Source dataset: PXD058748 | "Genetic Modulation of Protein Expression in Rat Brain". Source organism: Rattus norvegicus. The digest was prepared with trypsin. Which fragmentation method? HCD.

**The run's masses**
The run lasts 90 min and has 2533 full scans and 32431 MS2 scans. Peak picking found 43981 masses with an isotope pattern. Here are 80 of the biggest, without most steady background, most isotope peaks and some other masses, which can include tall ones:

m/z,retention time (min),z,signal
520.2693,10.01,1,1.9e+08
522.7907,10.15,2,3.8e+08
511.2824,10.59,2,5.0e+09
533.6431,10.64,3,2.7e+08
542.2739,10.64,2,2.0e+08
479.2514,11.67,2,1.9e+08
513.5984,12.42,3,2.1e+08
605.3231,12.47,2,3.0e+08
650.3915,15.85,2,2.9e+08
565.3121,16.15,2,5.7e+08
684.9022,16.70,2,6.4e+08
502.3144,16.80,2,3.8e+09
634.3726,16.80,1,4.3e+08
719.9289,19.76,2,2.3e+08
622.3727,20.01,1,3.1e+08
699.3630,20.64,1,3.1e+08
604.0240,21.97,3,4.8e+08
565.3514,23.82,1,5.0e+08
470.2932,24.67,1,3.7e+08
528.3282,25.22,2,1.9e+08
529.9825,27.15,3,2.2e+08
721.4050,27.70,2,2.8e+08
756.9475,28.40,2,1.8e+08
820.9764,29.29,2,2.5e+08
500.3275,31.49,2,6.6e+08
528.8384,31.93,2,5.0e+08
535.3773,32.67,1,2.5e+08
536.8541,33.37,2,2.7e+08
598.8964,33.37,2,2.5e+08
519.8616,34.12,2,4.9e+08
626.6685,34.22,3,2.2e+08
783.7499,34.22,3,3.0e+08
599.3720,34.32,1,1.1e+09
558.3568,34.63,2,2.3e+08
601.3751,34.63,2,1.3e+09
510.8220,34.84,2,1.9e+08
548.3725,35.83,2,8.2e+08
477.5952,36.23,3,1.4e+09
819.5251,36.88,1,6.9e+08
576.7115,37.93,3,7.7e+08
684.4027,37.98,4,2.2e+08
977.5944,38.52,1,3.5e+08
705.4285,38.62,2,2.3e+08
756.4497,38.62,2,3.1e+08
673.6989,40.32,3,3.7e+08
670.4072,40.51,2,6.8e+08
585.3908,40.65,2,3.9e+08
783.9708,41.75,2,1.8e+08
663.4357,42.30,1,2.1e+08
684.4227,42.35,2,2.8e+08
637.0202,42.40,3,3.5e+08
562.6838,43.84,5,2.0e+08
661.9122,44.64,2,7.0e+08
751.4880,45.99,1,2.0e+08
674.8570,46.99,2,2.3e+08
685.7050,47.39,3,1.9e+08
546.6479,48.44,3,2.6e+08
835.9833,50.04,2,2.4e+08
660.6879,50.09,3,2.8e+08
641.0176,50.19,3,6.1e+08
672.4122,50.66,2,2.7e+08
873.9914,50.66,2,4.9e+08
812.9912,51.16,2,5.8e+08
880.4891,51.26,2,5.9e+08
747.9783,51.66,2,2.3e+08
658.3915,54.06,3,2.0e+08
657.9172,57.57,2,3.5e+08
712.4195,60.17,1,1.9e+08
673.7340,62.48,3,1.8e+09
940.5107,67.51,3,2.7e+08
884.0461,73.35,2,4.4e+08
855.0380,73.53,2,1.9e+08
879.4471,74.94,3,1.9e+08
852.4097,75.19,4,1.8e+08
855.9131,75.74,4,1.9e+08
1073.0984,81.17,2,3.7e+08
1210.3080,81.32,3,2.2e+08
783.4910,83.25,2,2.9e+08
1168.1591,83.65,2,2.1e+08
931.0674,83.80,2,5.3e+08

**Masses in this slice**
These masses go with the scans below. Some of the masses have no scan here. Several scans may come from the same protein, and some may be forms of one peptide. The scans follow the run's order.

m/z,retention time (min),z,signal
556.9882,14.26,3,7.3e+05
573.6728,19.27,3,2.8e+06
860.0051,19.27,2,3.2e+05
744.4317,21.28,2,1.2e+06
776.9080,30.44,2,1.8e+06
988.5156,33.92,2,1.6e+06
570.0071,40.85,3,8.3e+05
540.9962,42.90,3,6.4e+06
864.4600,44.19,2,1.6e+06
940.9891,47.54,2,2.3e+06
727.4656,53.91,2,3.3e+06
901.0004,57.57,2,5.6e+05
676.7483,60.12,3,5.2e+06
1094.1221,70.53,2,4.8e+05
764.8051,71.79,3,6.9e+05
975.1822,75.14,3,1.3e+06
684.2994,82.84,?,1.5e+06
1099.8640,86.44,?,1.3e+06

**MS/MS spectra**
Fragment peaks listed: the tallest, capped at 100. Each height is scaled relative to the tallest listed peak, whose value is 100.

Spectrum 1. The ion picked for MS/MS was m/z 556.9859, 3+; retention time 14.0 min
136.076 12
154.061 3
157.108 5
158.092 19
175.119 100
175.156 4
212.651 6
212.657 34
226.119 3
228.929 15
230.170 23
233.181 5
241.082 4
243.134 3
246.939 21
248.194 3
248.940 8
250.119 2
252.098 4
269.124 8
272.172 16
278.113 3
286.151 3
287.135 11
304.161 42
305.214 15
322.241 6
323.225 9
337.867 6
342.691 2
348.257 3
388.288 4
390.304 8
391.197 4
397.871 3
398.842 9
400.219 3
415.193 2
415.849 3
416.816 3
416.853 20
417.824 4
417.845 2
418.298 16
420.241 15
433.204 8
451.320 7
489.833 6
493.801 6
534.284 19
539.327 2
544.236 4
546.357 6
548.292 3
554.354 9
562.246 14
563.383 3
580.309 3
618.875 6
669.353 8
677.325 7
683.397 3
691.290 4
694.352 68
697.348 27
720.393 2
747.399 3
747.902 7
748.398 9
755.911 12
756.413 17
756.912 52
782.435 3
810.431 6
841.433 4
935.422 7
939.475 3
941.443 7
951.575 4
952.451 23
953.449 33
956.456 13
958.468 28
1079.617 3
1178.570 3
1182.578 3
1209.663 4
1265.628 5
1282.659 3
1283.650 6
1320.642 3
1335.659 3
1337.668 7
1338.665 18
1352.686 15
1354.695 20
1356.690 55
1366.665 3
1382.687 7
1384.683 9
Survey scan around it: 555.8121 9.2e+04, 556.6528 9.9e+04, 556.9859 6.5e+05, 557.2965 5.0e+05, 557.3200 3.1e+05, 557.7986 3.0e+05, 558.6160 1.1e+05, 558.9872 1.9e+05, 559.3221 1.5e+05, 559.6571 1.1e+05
Peak identities: 175.119 = y(1) +R; 304.161 = y(2) +E; 433.204 = y(3) +E; 562.246 = y(4) +E; 691.290 = y(5) +E; 418.298 = b(1) +[+304.2071]-L; 546.357 = b(2) +Q; 489.833 = b(3)^2 +K[+304.2071]; 554.354 = b(4)^2 +E; 618.875 = b(5)^2 +E; 683.397 = b(6)^2 +E; 157.108 = y(1)-H2O; 158.092 = y(1)-NH3; 286.151 = y(2)-H2O; 287.135 = y(2)-NH3; 415.193 = y(3)-H2O; 544.236 = y(4)-H2O; 390.304 = a(1); 305.214 = tag ion
Candidate: [+304.2071]-LQK[+304.2071]EEEER 98%
Protein: Calcium-dependent secretion activator 1 (Cadps, Q62717)

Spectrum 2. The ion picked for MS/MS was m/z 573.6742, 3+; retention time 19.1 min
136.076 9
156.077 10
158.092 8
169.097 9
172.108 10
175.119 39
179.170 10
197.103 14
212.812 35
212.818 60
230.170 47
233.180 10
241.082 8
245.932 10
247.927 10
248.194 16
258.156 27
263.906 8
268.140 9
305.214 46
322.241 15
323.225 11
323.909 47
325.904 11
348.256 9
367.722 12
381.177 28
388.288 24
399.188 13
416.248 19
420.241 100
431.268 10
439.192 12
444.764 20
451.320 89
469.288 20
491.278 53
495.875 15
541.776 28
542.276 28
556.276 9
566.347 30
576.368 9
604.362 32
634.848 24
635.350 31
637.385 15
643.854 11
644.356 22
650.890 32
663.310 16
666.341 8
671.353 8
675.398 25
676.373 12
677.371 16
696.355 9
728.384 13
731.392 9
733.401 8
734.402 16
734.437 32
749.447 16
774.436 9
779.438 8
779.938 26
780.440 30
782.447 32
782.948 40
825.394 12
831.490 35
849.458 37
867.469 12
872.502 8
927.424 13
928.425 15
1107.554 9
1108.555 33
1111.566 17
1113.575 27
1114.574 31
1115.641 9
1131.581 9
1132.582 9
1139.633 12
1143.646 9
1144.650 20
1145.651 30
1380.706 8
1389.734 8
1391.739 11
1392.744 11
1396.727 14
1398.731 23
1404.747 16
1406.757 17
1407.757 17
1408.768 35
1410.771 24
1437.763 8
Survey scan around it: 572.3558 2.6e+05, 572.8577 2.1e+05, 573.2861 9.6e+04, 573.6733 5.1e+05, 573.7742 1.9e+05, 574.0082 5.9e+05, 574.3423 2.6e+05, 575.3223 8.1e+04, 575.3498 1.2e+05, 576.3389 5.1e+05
Peak identities: 451.320 = y(1) +K[+304.2071]; 566.347 = y(2) +D; 637.385 = y(3) +A; 734.437 = y(4) +P; 367.722 = y(4)^2; 831.490 = y(5) +P; 416.248 = y(5)^2; 1115.641 = y(8) +AGR; 420.241 = b(1) +[+304.2071]-D; 491.278 = b(2) +A; 604.362 = b(3) +I; 675.398 = b(4) +A; 444.764 = b(6)^2 +GR; 634.848 = b(10)^2; 576.368 = a(3); 381.177 = internal-PPAD; 305.214 = tag ion; 635.350 = b(10)^2 13C
Candidate: [+304.2071]-DAIAGRPPADK[+304.2071] 99%
Protein: Atlastin-3 (Atl3, Q0ZHH6)

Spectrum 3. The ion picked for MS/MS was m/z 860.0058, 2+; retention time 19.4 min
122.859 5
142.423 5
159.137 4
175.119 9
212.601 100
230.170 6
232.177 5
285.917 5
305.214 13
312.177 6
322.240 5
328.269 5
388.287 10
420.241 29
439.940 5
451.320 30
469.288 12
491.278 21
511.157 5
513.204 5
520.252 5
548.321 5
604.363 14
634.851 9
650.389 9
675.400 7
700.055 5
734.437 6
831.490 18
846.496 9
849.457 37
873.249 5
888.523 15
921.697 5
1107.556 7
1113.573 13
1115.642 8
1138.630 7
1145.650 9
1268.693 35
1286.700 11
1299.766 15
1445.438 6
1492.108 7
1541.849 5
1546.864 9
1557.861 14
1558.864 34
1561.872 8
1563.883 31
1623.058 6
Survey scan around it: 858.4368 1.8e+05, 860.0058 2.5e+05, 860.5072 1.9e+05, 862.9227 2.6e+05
Same neutral mass as scan 2, at another charge and at about the same time. Shared peaks include scan 2's b(2), b(3), b(4), b(10)^2, y(1), y(4), y(5) and y(8).
Peak identities: 451.320 = y(1) +K[+304.2071]; 734.437 = y(4) +PAD; 831.490 = y(5) +P; 1115.642 = y(8) +AGR; 1299.766 = y(10) +AI; 650.389 = y(10)^2; 420.241 = b(1) +[+304.2071]-D; 491.278 = b(2) +A; 604.363 = b(3) +I; 675.400 = b(4) +A; 888.523 = b(6) +GR; 1268.693 = b(10); 634.851 = b(10)^2; 305.214 = tag ion
Candidate: [+304.2071]-DAIAGRPPADK[+304.2071] 99%
Protein: Atlastin-3 (Atl3, Q0ZHH6)

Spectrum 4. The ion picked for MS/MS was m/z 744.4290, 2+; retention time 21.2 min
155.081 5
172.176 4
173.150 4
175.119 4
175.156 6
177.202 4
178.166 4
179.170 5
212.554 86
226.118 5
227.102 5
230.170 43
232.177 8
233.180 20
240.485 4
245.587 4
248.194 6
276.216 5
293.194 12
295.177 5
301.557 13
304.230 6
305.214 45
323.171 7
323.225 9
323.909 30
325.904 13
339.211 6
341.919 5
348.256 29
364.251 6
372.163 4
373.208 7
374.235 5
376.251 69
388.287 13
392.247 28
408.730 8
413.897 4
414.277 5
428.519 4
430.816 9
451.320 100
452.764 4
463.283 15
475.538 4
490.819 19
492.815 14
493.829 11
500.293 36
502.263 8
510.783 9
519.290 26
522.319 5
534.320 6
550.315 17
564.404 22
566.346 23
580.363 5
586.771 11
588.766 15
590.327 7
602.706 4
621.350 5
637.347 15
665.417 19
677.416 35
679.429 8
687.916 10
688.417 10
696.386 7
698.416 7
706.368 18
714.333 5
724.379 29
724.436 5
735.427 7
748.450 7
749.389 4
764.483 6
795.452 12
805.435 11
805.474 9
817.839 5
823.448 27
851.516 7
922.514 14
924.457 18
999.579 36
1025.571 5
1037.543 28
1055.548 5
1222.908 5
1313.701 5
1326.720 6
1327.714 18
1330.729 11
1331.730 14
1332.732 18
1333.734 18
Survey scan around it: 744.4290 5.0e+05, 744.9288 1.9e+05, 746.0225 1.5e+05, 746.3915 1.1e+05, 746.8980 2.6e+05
Peak identities: 451.320 = y(1) +K[+304.2071]; 566.346 = y(2) +D; 665.417 = y(3) +V; 764.483 = y(4) +V; 851.516 = y(5) +S; 1025.571 = y(7) +SS; 392.247 = b(1) +[+304.2071]-S; 463.283 = b(2) +A; 550.315 = b(3) +S; 637.347 = b(4) +S; 724.379 = b(5) +S; 823.448 = b(6) +V; 922.514 = b(7) +V; 1037.543 = b(8) +D; 374.235 = y(4)-NH3^2; 706.368 = b(5)-H2O; 805.435 = b(6)-H2O; 364.251 = a(1); 522.319 = a(3); 696.386 = a(5); 795.452 = a(6); 735.427 = p-H2O^2; 373.208 = internal-SSVV; 305.214 = tag ion
Candidate: [+304.2071]-SASSSVVDK[+304.2071] 99%
Protein: Tyrosine-protein phosphatase non-receptor type 12 (Ptpn12, A6K5C4)

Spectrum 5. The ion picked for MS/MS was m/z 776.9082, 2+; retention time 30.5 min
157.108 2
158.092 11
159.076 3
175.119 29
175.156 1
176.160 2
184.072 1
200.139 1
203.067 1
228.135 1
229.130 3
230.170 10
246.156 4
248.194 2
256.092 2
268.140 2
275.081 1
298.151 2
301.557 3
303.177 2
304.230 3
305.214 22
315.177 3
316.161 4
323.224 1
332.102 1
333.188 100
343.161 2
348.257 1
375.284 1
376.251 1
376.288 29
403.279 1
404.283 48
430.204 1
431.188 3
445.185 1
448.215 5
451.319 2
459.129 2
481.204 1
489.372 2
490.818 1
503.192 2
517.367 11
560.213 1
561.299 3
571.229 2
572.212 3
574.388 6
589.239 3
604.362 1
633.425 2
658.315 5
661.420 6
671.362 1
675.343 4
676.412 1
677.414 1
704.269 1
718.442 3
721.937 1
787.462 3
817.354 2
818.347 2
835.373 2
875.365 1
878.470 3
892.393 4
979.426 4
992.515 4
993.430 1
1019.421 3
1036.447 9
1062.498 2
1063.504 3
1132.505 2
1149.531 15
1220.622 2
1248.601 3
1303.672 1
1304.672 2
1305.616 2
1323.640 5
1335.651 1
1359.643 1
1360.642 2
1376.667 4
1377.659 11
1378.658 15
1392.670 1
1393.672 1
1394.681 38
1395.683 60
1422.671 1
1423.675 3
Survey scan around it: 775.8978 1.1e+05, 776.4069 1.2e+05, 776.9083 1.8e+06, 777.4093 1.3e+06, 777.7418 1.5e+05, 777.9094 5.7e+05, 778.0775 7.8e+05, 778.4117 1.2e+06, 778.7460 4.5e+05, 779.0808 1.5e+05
Peak identities: 175.119 = y(1) +R; 246.156 = y(2) +A; 333.188 = y(3) +S; 448.215 = y(4) +D; 561.299 = y(5) +L; 675.343 = y(6) +N; 835.373 = y(7) +C[+57.0215]; 892.393 = y(8) +G; 979.426 = y(9) +S; 1036.447 = y(10) +G; 1149.531 = y(11) +I; 404.283 = b(1) +[+304.2071]-V; 517.367 = b(2) +I; 574.388 = b(3) +G; 661.420 = b(4) +S; 718.442 = b(5) +G; 878.470 = b(6) +C[+57.0215]; 992.515 = b(7) +N; 1220.622 = b(9) +LD; 157.108 = y(1)-H2O; 158.092 = y(1)-NH3; 229.130 = y(2)-NH3; 315.177 = y(3)-H2O; 316.161 = y(3)-NH3; 430.204 = y(4)-H2O; 431.188 = y(4)-NH3; 658.315 = y(6)-NH3; 817.354 = y(7)-H2O; 818.347 = y(7)-NH3; 875.365 = y(8)-NH3; 1019.421 = y(10)-NH3; 1132.505 = y(11)-NH3; 376.288 = a(1); 489.372 = a(2); 633.425 = a(4); 159.076 = internal-SA; 200.139 = internal-NL-CO; 203.067 = internal-DS; 228.135 = internal-NL; 275.081 = internal-C[+57.0215]N; 332.102 = internal-GC[+57.0215]N; 343.161 = internal-NLD; 445.185 = internal-GC[+57.0215]NL; 503.192 = internal-C[+57.0215]NLD; 305.214 = tag ion
Candidate: [+304.2071]-VIGSGC[+57.0215]NLDSAR 99%
Protein: L-lactate dehydrogenase B chain (Ldhb, P42123) (or a close relative)

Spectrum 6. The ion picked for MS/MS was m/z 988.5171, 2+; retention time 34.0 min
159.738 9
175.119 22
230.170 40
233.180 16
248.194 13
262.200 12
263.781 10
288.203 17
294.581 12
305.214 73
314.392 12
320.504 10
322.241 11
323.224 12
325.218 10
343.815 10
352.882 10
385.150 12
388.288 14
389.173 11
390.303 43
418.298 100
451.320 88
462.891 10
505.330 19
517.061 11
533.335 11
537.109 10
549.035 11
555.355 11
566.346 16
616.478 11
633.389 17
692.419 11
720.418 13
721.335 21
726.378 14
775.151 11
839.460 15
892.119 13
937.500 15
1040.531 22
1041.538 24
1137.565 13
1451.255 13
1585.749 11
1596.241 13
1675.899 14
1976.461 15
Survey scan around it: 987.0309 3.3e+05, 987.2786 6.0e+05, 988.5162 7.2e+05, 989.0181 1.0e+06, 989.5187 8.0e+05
Peak identities: 451.320 = y(1) +K[+304.2071]; 566.346 = y(2) +D; 726.378 = y(3) +C[+57.0215]; 839.460 = y(4) +L; 1040.531 = y(6) +SN; 418.298 = b(1) +[+304.2071]-L; 505.330 = b(2) +S; 633.389 = b(3) +Q; 720.418 = b(4) +S; 1137.565 = b(8); 390.303 = a(1); 305.214 = tag ion; 1041.538 = y(6) 13C
Candidate: [+304.2071]-LSQSTDSNLC[+57.0215]DK[+304.2071] 99%
Protein: Armadillo repeat-containing protein 8 (Armc8, F1M943)

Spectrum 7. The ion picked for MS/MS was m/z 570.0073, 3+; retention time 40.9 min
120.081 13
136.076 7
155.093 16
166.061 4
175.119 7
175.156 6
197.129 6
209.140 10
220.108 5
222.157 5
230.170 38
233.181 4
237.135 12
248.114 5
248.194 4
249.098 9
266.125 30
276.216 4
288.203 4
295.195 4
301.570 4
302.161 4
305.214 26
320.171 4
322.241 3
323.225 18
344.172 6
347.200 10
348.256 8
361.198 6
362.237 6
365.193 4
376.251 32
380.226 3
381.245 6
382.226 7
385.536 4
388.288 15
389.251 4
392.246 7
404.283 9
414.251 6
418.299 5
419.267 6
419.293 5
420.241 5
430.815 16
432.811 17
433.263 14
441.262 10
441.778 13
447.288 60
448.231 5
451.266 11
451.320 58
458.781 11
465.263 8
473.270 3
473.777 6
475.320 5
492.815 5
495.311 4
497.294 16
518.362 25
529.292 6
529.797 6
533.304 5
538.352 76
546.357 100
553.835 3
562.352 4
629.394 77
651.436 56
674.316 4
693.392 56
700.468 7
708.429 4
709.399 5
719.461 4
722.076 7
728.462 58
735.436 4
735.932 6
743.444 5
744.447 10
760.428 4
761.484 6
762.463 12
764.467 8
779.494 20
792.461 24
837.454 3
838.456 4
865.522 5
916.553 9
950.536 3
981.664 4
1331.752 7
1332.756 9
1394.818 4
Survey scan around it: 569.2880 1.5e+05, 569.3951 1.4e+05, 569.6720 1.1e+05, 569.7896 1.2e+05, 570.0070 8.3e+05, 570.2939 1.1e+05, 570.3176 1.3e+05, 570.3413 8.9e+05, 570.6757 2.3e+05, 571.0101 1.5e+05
Peak identities: 451.320 = y(1) +K[+304.2071]; 538.352 = y(2) +S; 651.436 = y(3) +L; 779.494 = y(4) +Q; 916.553 = y(5) +H; 458.781 = y(5)^2; 1332.756 = y(9); 376.251 = b(1) +[+304.2071]-A; 447.288 = b(2) +A; 546.357 = b(3) +V; 693.392 = b(4) +M[+15.9949]; 792.461 = b(5) +V; 465.263 = b(6)^2 +H; 529.292 = b(7)^2 +Q; 761.484 = y(4)-H2O; 762.463 = y(4)-NH3; 381.245 = y(4)-H2O^2; 629.394 = b(4)-CH4SO; 728.462 = b(5)-CH4SO; 865.522 = b(6)-CH4SO; 348.256 = a(1); 419.293 = a(2); 518.362 = a(3); 764.467 = a(5); 209.140 = internal-VH-CO; 237.135 = internal-VH; 266.125 = internal-HQ; 365.193 = internal-VHQ; 305.214 = tag ion; 529.797 = b(7)^2 13C
Candidate: [+304.2071]-AAVM[+15.9949]VHQLSK[+304.2071] 99%
Protein: Catenin beta-1 (Ctnnb1, Q9WU82)

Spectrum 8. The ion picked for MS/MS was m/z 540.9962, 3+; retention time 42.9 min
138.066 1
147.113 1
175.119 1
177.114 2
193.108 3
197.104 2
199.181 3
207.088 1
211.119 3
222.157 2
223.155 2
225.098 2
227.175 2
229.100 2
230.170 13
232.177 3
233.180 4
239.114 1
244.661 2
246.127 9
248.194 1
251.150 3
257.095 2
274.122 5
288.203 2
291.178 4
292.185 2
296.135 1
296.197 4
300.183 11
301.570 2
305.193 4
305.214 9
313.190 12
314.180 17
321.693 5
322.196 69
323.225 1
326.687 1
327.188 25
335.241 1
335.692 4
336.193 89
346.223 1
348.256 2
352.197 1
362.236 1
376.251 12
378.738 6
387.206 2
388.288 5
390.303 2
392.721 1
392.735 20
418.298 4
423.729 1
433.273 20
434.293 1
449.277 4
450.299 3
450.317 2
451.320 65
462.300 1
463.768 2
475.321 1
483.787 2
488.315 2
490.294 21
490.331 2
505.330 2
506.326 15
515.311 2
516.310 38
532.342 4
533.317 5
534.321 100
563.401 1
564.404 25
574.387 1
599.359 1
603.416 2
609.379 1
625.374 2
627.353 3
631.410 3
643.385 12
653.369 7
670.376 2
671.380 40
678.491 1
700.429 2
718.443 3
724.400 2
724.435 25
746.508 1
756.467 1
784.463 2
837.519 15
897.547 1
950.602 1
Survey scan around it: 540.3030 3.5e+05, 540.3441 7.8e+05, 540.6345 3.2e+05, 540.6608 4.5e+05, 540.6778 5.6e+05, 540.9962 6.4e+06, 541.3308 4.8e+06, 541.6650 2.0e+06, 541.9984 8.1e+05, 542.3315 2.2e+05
Peak identities: 451.320 = y(1) +K[+304.2071]; 564.404 = y(2) +I; 724.435 = y(3) +C[+57.0215]; 837.519 = y(4) +L; 950.602 = y(5) +I; 376.251 = b(1) +[+304.2071]-A; 433.273 = b(2) +G; 534.321 = b(3) +T; 671.380 = b(4) +H; 336.193 = b(4)^2; 784.463 = b(5) +I; 392.735 = b(5)^2; 897.547 = b(6) +L; 449.277 = b(6)^2; 434.293 = y(1)-NH3; 516.310 = b(3)-H2O; 653.369 = b(4)-H2O; 327.188 = b(4)-H2O^2; 348.256 = a(1); 506.326 = a(3); 643.385 = a(4); 756.467 = a(5); 199.181 = internal-IL-CO; 211.119 = internal-TH-CO; 223.155 = internal-HI-CO; 227.175 = internal-IL; 239.114 = internal-TH; 246.127 = internal-LC[+57.0215]-CO; 251.150 = internal-HI; 274.122 = internal-LC[+57.0215]; 296.135 = internal-GTH; 352.197 = internal-THI; 387.206 = internal-ILC[+57.0215]; 305.214 = tag ion
Candidate: [+304.2071]-AGTHILC[+57.0215]IK[+304.2071] 99%
Protein: Pyruvate carboxylase, mitochondrial (Pc, P52873)

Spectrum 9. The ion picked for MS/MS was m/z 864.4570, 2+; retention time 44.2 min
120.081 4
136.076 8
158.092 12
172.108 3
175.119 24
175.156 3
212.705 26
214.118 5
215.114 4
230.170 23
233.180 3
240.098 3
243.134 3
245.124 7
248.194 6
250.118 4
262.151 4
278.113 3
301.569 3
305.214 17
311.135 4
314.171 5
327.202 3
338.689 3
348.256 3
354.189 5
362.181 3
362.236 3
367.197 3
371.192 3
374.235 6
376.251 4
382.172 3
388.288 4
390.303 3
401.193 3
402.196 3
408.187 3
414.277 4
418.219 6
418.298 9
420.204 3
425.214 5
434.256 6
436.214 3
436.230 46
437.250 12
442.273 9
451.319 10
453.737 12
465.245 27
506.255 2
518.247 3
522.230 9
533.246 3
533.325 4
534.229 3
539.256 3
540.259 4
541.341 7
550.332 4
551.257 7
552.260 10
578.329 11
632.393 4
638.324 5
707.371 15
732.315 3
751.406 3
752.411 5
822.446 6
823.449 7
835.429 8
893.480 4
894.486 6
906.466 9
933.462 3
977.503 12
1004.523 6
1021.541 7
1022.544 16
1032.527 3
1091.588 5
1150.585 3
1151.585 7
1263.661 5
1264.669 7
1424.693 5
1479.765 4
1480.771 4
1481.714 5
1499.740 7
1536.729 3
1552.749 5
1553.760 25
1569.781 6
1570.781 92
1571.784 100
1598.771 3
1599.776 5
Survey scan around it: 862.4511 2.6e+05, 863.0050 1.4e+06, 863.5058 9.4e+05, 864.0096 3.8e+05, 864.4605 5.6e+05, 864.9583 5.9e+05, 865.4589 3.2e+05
Peak identities: 175.119 = y(1) +R; 262.151 = y(2) +S; 425.214 = y(3) +Y; 539.256 = y(4) +N; 638.324 = y(5) +V; 751.406 = y(6) +L; 822.446 = y(7) +A; 893.480 = y(8) +A; 1021.541 = y(9) +Q; 1150.585 = y(10) +E; 1263.661 = y(11) +L; 465.245 = b(1) +[+304.2071]-C[+57.0215]; 578.329 = b(2) +L; 707.371 = b(3) +E; 835.429 = b(4) +Q; 906.466 = b(5) +A; 977.503 = b(6) +A; 158.092 = y(1)-NH3; 245.124 = y(2)-NH3; 408.187 = y(3)-NH3; 522.230 = y(4)-NH3; 1004.523 = y(9)-NH3; 437.250 = a(1); 550.332 = a(2); 327.202 = internal-LVN; 371.192 = internal-LEQ; 136.076 = imm Y; 305.214 = tag ion; 823.449 = y(7) 13C
Candidate: [+304.2071]-C[+57.0215]LEQAALVNYSR 99%
Protein: Calcium-dependent secretion activator 1 (Cadps, Q62717)

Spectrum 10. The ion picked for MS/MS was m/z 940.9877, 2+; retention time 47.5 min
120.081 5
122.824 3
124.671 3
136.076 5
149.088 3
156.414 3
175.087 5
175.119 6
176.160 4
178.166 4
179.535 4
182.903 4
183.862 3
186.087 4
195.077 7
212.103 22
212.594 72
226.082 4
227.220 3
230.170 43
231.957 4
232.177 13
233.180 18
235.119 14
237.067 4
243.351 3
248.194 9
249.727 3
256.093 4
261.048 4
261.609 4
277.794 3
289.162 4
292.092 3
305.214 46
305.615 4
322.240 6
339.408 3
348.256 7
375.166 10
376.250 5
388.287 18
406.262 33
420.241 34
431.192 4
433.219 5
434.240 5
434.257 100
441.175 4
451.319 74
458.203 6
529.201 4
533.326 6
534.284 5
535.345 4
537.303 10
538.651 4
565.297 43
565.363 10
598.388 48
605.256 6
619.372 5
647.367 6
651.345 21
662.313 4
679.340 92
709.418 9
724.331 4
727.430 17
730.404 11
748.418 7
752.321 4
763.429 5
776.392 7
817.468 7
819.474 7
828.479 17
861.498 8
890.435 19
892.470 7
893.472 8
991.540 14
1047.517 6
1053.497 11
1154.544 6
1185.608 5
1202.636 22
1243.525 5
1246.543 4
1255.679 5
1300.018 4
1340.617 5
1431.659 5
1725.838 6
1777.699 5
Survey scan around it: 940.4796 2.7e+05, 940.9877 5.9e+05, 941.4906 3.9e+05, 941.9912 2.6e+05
Peak identities: 451.319 = y(1) +K[+304.2071]; 598.388 = y(2) +F; 727.430 = y(3) +E; 828.479 = y(4) +T; 991.540 = y(5) +Y; 1202.636 = y(7) +PN; 434.257 = b(1) +[+304.2071]-E; 565.297 = b(2) +M; 679.340 = b(3) +N; 776.392 = b(4) +P; 890.435 = b(5) +N; 1053.497 = b(6) +Y; 1154.544 = b(7) +T; 709.418 = y(3)-H2O; 1185.608 = y(7)-NH3; 662.313 = b(3)-NH3; 406.262 = a(1); 537.303 = a(2); 651.345 = a(3); 212.103 = internal-NP; 375.166 = internal-PNY; 605.256 = internal-PNYTE; 752.321 = internal-PNYTEF; 120.081 = imm F; 136.076 = imm Y; 305.214 = tag ion
Candidate: [+304.2071]-EMNPNYTEFK[+304.2071] 99%
Protein: Glycogen synthase kinase-3 alpha (Gsk3a, P18265) (or a close relative)

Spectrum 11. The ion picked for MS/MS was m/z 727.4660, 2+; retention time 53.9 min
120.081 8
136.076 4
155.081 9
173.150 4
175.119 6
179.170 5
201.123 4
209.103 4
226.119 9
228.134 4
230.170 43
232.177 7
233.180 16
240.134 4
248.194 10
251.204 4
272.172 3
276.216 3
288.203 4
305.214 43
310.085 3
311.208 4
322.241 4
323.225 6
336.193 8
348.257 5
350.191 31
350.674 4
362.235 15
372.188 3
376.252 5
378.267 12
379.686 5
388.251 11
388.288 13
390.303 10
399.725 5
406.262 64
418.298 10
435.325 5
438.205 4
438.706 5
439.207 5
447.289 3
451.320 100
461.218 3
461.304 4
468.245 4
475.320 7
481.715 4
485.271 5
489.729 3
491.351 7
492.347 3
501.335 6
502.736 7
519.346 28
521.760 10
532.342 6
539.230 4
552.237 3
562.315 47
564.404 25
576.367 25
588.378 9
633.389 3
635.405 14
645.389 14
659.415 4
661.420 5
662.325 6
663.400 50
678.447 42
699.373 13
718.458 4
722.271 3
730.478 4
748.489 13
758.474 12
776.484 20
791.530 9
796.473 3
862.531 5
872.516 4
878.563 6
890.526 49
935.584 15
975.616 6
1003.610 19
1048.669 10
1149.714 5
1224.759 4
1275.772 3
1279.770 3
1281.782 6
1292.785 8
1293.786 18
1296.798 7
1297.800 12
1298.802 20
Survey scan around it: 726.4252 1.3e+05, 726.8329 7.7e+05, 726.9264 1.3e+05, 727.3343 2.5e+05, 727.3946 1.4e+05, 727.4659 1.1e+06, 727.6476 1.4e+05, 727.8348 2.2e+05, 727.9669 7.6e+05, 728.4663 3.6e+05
Peak identities: 451.320 = y(1) +K[+304.2071]; 564.404 = y(2) +I; 678.447 = y(3) +N; 791.530 = y(4) +I; 878.563 = y(5) +S; 935.584 = y(6) +G; 1048.669 = y(7) +L; 406.262 = b(1) +[+304.2071]-T; 519.346 = b(2) +L; 576.367 = b(3) +G; 663.400 = b(4) +S; 776.484 = b(5) +I; 890.526 = b(6) +N; 1003.610 = b(7) +I; 661.420 = y(3)-NH3; 501.335 = b(2)-H2O; 645.389 = b(4)-H2O; 758.474 = b(5)-H2O; 872.516 = b(6)-H2O; 378.267 = a(1); 491.351 = a(2); 635.405 = a(4); 748.489 = a(5); 862.531 = a(6); 975.616 = a(7); 718.458 = p-H2O^2; 201.123 = internal-SI; 228.134 = internal-IN; 372.188 = internal-GSIN; 305.214 = tag ion
Candidate: [+304.2071]-TLGSINIK[+304.2071] 99%
Protein: Malonyl-CoA-acyl carrier protein transacylase (Mcat, D3ZPF2)

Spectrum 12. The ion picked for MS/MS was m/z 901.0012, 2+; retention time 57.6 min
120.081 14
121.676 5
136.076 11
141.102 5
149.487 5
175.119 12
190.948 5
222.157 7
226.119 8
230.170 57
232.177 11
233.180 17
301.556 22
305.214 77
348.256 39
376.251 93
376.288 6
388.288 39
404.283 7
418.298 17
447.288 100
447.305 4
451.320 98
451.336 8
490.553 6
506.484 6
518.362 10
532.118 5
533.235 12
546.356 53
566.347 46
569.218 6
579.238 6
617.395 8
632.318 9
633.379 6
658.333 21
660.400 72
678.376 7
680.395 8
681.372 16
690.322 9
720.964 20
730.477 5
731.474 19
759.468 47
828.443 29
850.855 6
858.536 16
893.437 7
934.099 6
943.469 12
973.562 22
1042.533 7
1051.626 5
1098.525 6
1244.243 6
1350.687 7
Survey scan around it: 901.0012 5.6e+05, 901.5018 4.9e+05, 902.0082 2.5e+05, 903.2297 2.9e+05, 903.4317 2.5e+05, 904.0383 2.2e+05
Peak identities: 451.320 = y(1) +K[+304.2071]; 566.347 = y(2) +D; 681.372 = y(3) +D; 828.443 = y(4) +F; 943.469 = y(5) +D; 1042.533 = y(6) +V; 376.251 = b(1) +[+304.2071]-A; 447.288 = b(2) +A; 546.356 = b(3) +V; 660.400 = b(4) +N; 759.468 = b(5) +V; 858.536 = b(6) +V; 973.562 = b(7) +D; 1350.687 = b(10) +FDD; 348.256 = a(1); 518.362 = a(3); 731.474 = a(5); 120.081 = imm F; 305.214 = tag ion
Candidate: [+304.2071]-AAVNVVDFDDK[+304.2071] 99%
Protein: Beta-transducin repeat containing E3 ubiquitin protein ligase (Btrc, A0A8I6G2R1)

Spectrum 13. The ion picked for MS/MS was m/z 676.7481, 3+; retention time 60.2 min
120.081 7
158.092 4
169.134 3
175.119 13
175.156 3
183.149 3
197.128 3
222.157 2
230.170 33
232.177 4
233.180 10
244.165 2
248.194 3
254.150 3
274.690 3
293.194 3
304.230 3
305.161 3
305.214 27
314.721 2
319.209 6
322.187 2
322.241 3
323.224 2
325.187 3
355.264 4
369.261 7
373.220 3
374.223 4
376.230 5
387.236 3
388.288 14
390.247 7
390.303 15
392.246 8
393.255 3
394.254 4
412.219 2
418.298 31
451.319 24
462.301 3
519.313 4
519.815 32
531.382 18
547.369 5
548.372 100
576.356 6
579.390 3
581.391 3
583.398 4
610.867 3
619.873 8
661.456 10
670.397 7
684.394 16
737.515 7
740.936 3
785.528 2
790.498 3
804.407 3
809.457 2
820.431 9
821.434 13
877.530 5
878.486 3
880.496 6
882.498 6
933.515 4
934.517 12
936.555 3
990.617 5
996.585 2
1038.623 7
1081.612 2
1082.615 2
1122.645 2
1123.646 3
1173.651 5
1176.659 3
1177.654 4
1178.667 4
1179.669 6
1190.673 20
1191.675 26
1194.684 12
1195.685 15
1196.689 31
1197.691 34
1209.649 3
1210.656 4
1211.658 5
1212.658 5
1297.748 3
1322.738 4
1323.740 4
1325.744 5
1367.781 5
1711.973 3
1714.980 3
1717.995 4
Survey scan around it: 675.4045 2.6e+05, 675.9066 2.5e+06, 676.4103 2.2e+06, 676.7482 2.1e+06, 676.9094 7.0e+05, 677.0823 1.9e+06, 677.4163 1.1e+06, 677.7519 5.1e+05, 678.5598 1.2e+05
Peak identities: 451.319 = y(1) +K[+304.2071]; 548.372 = y(2) +P; 274.690 = y(2)^2; 661.456 = y(3) +L; 790.498 = y(4) +E; 877.530 = y(5) +S; 990.617 = y(6) +L; 737.515 = b(1) +[+304.2071]-K[+304.2071]; 369.261 = b(1)^2; 462.301 = b(2)^2 +W; 1038.623 = b(3) +D; 519.815 = b(3)^2; 576.356 = b(4)^2 +L; 619.873 = b(5)^2 +S; 1367.781 = b(6) +E; 684.394 = b(6)^2; 740.936 = b(7)^2 +L; 387.236 = y(4)-NH3^2; 610.867 = b(5)-H2O^2; 305.214 = tag ion
Candidate: [+304.2071]-K[+304.2071]WDLSELPK[+304.2071] 99%
Protein: RNA helicase (Ddx17, A6HSS3)

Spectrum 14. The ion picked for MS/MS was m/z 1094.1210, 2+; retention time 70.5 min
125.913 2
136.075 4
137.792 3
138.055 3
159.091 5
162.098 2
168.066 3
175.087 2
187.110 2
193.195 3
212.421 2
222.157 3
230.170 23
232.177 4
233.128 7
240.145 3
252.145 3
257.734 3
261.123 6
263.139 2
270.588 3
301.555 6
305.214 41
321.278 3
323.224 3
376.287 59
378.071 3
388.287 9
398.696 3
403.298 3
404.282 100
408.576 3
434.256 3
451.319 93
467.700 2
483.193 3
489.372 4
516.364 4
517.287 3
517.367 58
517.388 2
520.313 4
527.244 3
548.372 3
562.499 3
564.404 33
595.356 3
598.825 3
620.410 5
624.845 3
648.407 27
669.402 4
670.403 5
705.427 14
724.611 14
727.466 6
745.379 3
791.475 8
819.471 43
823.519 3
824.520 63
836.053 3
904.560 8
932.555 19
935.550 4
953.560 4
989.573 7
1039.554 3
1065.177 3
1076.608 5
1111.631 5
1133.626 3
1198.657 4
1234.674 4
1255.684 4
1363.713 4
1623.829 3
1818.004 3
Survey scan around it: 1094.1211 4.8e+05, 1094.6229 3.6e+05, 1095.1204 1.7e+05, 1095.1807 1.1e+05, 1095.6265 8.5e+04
Peak identities: 451.319 = y(1) +K[+304.2071]; 564.404 = y(2) +I; 727.466 = y(3) +Y; 824.520 = y(4) +P; 953.560 = y(5) +E; 1111.631 = y(7) +GT; 1198.657 = y(8) +S; 1255.684 = y(9) +G; 404.282 = b(1) +[+304.2071]-V; 517.367 = b(2) +L; 648.407 = b(3) +M; 705.427 = b(4) +G; 819.471 = b(5) +N; 932.555 = b(6) +I; 989.573 = b(7) +G; 1076.608 = b(8) +S; 1133.626 = b(9) +G; 1234.674 = b(10) +T; 1363.713 = b(11) +E; 1623.829 = b(13) +PY; 935.550 = y(5)-H2O; 376.287 = a(1); 489.372 = a(2); 620.410 = a(3); 791.475 = a(5); 904.560 = a(6); 233.128 = internal-PY-CO; 261.123 = internal-PY; 136.075 = imm Y; 305.214 = tag ion
Candidate: [+304.2071]-VLMGNIGSGTEPYIK[+304.2071] 99%
Protein: Dedicator of cytokinesis 10 (Dock10, A0ABK0KZN9)

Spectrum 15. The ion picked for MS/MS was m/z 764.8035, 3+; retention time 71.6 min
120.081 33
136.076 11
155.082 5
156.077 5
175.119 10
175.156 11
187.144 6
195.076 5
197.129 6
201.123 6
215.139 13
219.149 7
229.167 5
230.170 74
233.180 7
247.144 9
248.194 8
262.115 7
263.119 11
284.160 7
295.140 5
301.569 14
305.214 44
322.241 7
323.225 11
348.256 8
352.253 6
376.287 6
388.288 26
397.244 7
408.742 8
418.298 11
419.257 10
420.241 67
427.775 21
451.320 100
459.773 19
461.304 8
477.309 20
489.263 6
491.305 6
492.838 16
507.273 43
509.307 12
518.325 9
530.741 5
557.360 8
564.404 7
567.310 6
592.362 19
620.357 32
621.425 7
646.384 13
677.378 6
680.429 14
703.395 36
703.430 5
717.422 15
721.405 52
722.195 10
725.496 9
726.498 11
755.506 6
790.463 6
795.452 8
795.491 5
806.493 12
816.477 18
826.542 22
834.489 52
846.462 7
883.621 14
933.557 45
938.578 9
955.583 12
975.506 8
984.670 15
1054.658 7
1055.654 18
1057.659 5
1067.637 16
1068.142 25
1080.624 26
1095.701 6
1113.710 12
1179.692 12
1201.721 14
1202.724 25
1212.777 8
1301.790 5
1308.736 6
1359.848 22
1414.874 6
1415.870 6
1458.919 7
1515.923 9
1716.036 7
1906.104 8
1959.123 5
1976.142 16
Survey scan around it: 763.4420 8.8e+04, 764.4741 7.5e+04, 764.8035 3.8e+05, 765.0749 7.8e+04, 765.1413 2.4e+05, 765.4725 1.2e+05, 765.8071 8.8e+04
Peak identities: 451.320 = y(1) +K[+304.2071]; 883.621 = y(2) +K[+304.2071]; 984.670 = y(3) +T; 492.838 = y(3)^2; 1113.710 = y(4) +E; 557.360 = y(4)^2; 1212.777 = y(5) +V; 1359.848 = y(6) +F; 680.429 = y(6)^2; 1458.919 = y(7) +V; 420.241 = b(1) +[+304.2071]-D; 507.273 = b(2) +S; 620.357 = b(3) +L; 721.405 = b(4) +T; 834.489 = b(5) +L; 933.557 = b(6) +V; 1080.624 = b(7) +F; 1179.692 = b(8) +V; 1308.736 = b(9) +E; 1095.701 = y(4)-H2O; 489.263 = b(2)-H2O; 703.395 = b(4)-H2O; 816.477 = b(5)-H2O; 592.362 = a(3); 806.493 = a(5); 187.144 = internal-LT-CO; 197.129 = internal-LT-H2O; 201.123 = internal-SL; 215.139 = internal-LT; 219.149 = internal-VF-CO; 247.144 = internal-VF; 120.081 = imm F; 305.214 = tag ion
Candidate: [+304.2071]-DSLTLVFVETK[+304.2071]K[+304.2071] 99%
Protein: RNA helicase (Ddx3y, A0A8I6A7A4)

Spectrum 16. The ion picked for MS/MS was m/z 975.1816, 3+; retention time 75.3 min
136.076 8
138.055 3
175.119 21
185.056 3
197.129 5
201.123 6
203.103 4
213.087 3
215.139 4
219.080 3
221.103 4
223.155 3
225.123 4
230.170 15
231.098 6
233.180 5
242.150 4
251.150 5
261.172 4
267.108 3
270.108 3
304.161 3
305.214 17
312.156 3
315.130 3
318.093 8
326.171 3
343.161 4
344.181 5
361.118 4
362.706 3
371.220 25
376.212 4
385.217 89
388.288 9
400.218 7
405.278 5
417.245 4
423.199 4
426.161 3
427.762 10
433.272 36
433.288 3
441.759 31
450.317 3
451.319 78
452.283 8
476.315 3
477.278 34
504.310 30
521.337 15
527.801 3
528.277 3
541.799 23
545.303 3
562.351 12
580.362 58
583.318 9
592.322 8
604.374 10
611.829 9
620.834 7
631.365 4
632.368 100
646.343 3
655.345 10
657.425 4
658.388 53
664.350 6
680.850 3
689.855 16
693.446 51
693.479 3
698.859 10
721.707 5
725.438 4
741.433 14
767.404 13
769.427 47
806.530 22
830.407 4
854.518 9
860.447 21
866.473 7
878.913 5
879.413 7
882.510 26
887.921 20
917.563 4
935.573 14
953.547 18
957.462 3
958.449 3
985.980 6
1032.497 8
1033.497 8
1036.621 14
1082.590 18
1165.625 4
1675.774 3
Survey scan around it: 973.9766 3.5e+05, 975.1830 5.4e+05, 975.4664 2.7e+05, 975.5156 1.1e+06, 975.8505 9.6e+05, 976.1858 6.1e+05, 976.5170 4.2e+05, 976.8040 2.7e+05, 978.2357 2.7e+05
Peak identities: 451.319 = y(1) +K[+304.2071]; 580.362 = y(2) +E; 693.446 = y(3) +L; 806.530 = y(4) +L; 935.573 = y(5) +E; 1036.621 = y(6) +T; 433.272 = b(1) +[+304.2071]-Q; 504.310 = b(2) +A; 632.368 = b(3) +Q; 769.427 = b(4) +H; 385.217 = b(4)^2; 882.510 = b(5) +L; 441.759 = b(5)^2; 953.547 = b(6) +A; 477.278 = b(6)^2; 1082.590 = b(7) +E; 541.799 = b(7)^2; 592.322 = b(8)^2 +T; 620.834 = b(9)^2 +G; 664.350 = b(10)^2 +S; 830.407 = b(13)^2 +SMN; 887.921 = b(14)^2 +D; 562.351 = y(2)-H2O; 917.563 = y(5)-H2O; 376.212 = b(4)-H2O^2; 1165.625 = b(8)-H2O; 583.318 = b(8)-H2O^2; 611.829 = b(9)-H2O^2; 655.345 = b(10)-H2O^2; 698.859 = b(11)-H2O^2; 878.913 = b(14)-H2O^2; 879.413 = b(14)-NH3^2; 405.278 = a(1); 476.315 = a(2); 604.374 = a(3); 741.433 = a(4); 854.518 = a(5); 197.129 = internal-LT-H2O; 203.103 = internal-ET-CO; 213.087 = internal-ET-H2O; 215.139 = internal-LT; 219.080 = internal-SM; 223.155 = internal-HL-CO; 231.098 = internal-ET; 251.150 = internal-HL; 326.171 = internal-LTE-H2O; 343.161 = internal-NDL; 344.181 = internal-LTE; 361.118 = internal-MND; 305.214 = tag ion
Candidate: [+304.2071]-QAQHLAETGSSMNDLTELLEK[+304.2071] 99%
Protein: SKI3 subunit of superkiller complex (Skic3, D3ZL50)

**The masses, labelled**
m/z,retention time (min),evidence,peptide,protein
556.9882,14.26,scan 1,[+304.2071]-LQK[+304.2071]EEEER,Cadps
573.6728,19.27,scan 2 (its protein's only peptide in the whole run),[+304.2071]-DAIAGRPPADK[+304.2071],Atl3 (rests on one peptide)
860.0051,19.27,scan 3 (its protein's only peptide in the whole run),[+304.2071]-DAIAGRPPADK[+304.2071],Atl3 (rests on one peptide)
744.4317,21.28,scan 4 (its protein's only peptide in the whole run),[+304.2071]-SASSSVVDK[+304.2071],Ptpn12 (rests on one peptide)
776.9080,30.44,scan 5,[+304.2071]-VIGSGC[+57.0215]NLDSAR,Ldhb (or a close relative)
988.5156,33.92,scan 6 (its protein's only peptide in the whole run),[+304.2071]-LSQSTDSNLC[+57.0215]DK[+304.2071],Armc8 (rests on one peptide)
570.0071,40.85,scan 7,[+304.2071]-AAVM[+15.9949]VHQLSK[+304.2071],Ctnnb1
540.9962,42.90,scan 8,[+304.2071]-AGTHILC[+57.0215]IK[+304.2071],Pc
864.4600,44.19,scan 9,[+304.2071]-C[+57.0215]LEQAALVNYSR,Cadps
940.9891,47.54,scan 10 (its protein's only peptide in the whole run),[+304.2071]-EMNPNYTEFK[+304.2071],Gsk3a (or a close relative) (rests on one peptide)
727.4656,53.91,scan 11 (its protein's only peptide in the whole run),[+304.2071]-TLGSINIK[+304.2071],Mcat (rests on one peptide)
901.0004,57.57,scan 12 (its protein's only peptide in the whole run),[+304.2071]-AAVNVVDFDDK[+304.2071],Btrc (rests on one peptide)
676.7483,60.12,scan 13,[+304.2071]-K[+304.2071]WDLSELPK[+304.2071],Ddx17
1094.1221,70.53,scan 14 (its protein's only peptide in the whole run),[+304.2071]-VLMGNIGSGTEPYIK[+304.2071],Dock10 (rests on one peptide)
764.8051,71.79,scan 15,[+304.2071]-DSLTLVFVETK[+304.2071]K[+304.2071],Ddx3y
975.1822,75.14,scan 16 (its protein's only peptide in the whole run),[+304.2071]-QAQHLAETGSSMNDLTELLEK[+304.2071],Skic3 (rests on one peptide)
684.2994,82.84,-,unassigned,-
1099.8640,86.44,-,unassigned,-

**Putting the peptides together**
- Scans 1 and 9: 2 peptides of Calcium-dependent secretion activator 1 (Cadps, Q62717). These scans cover residues 106-113 and 839-850 of its 1289 residues.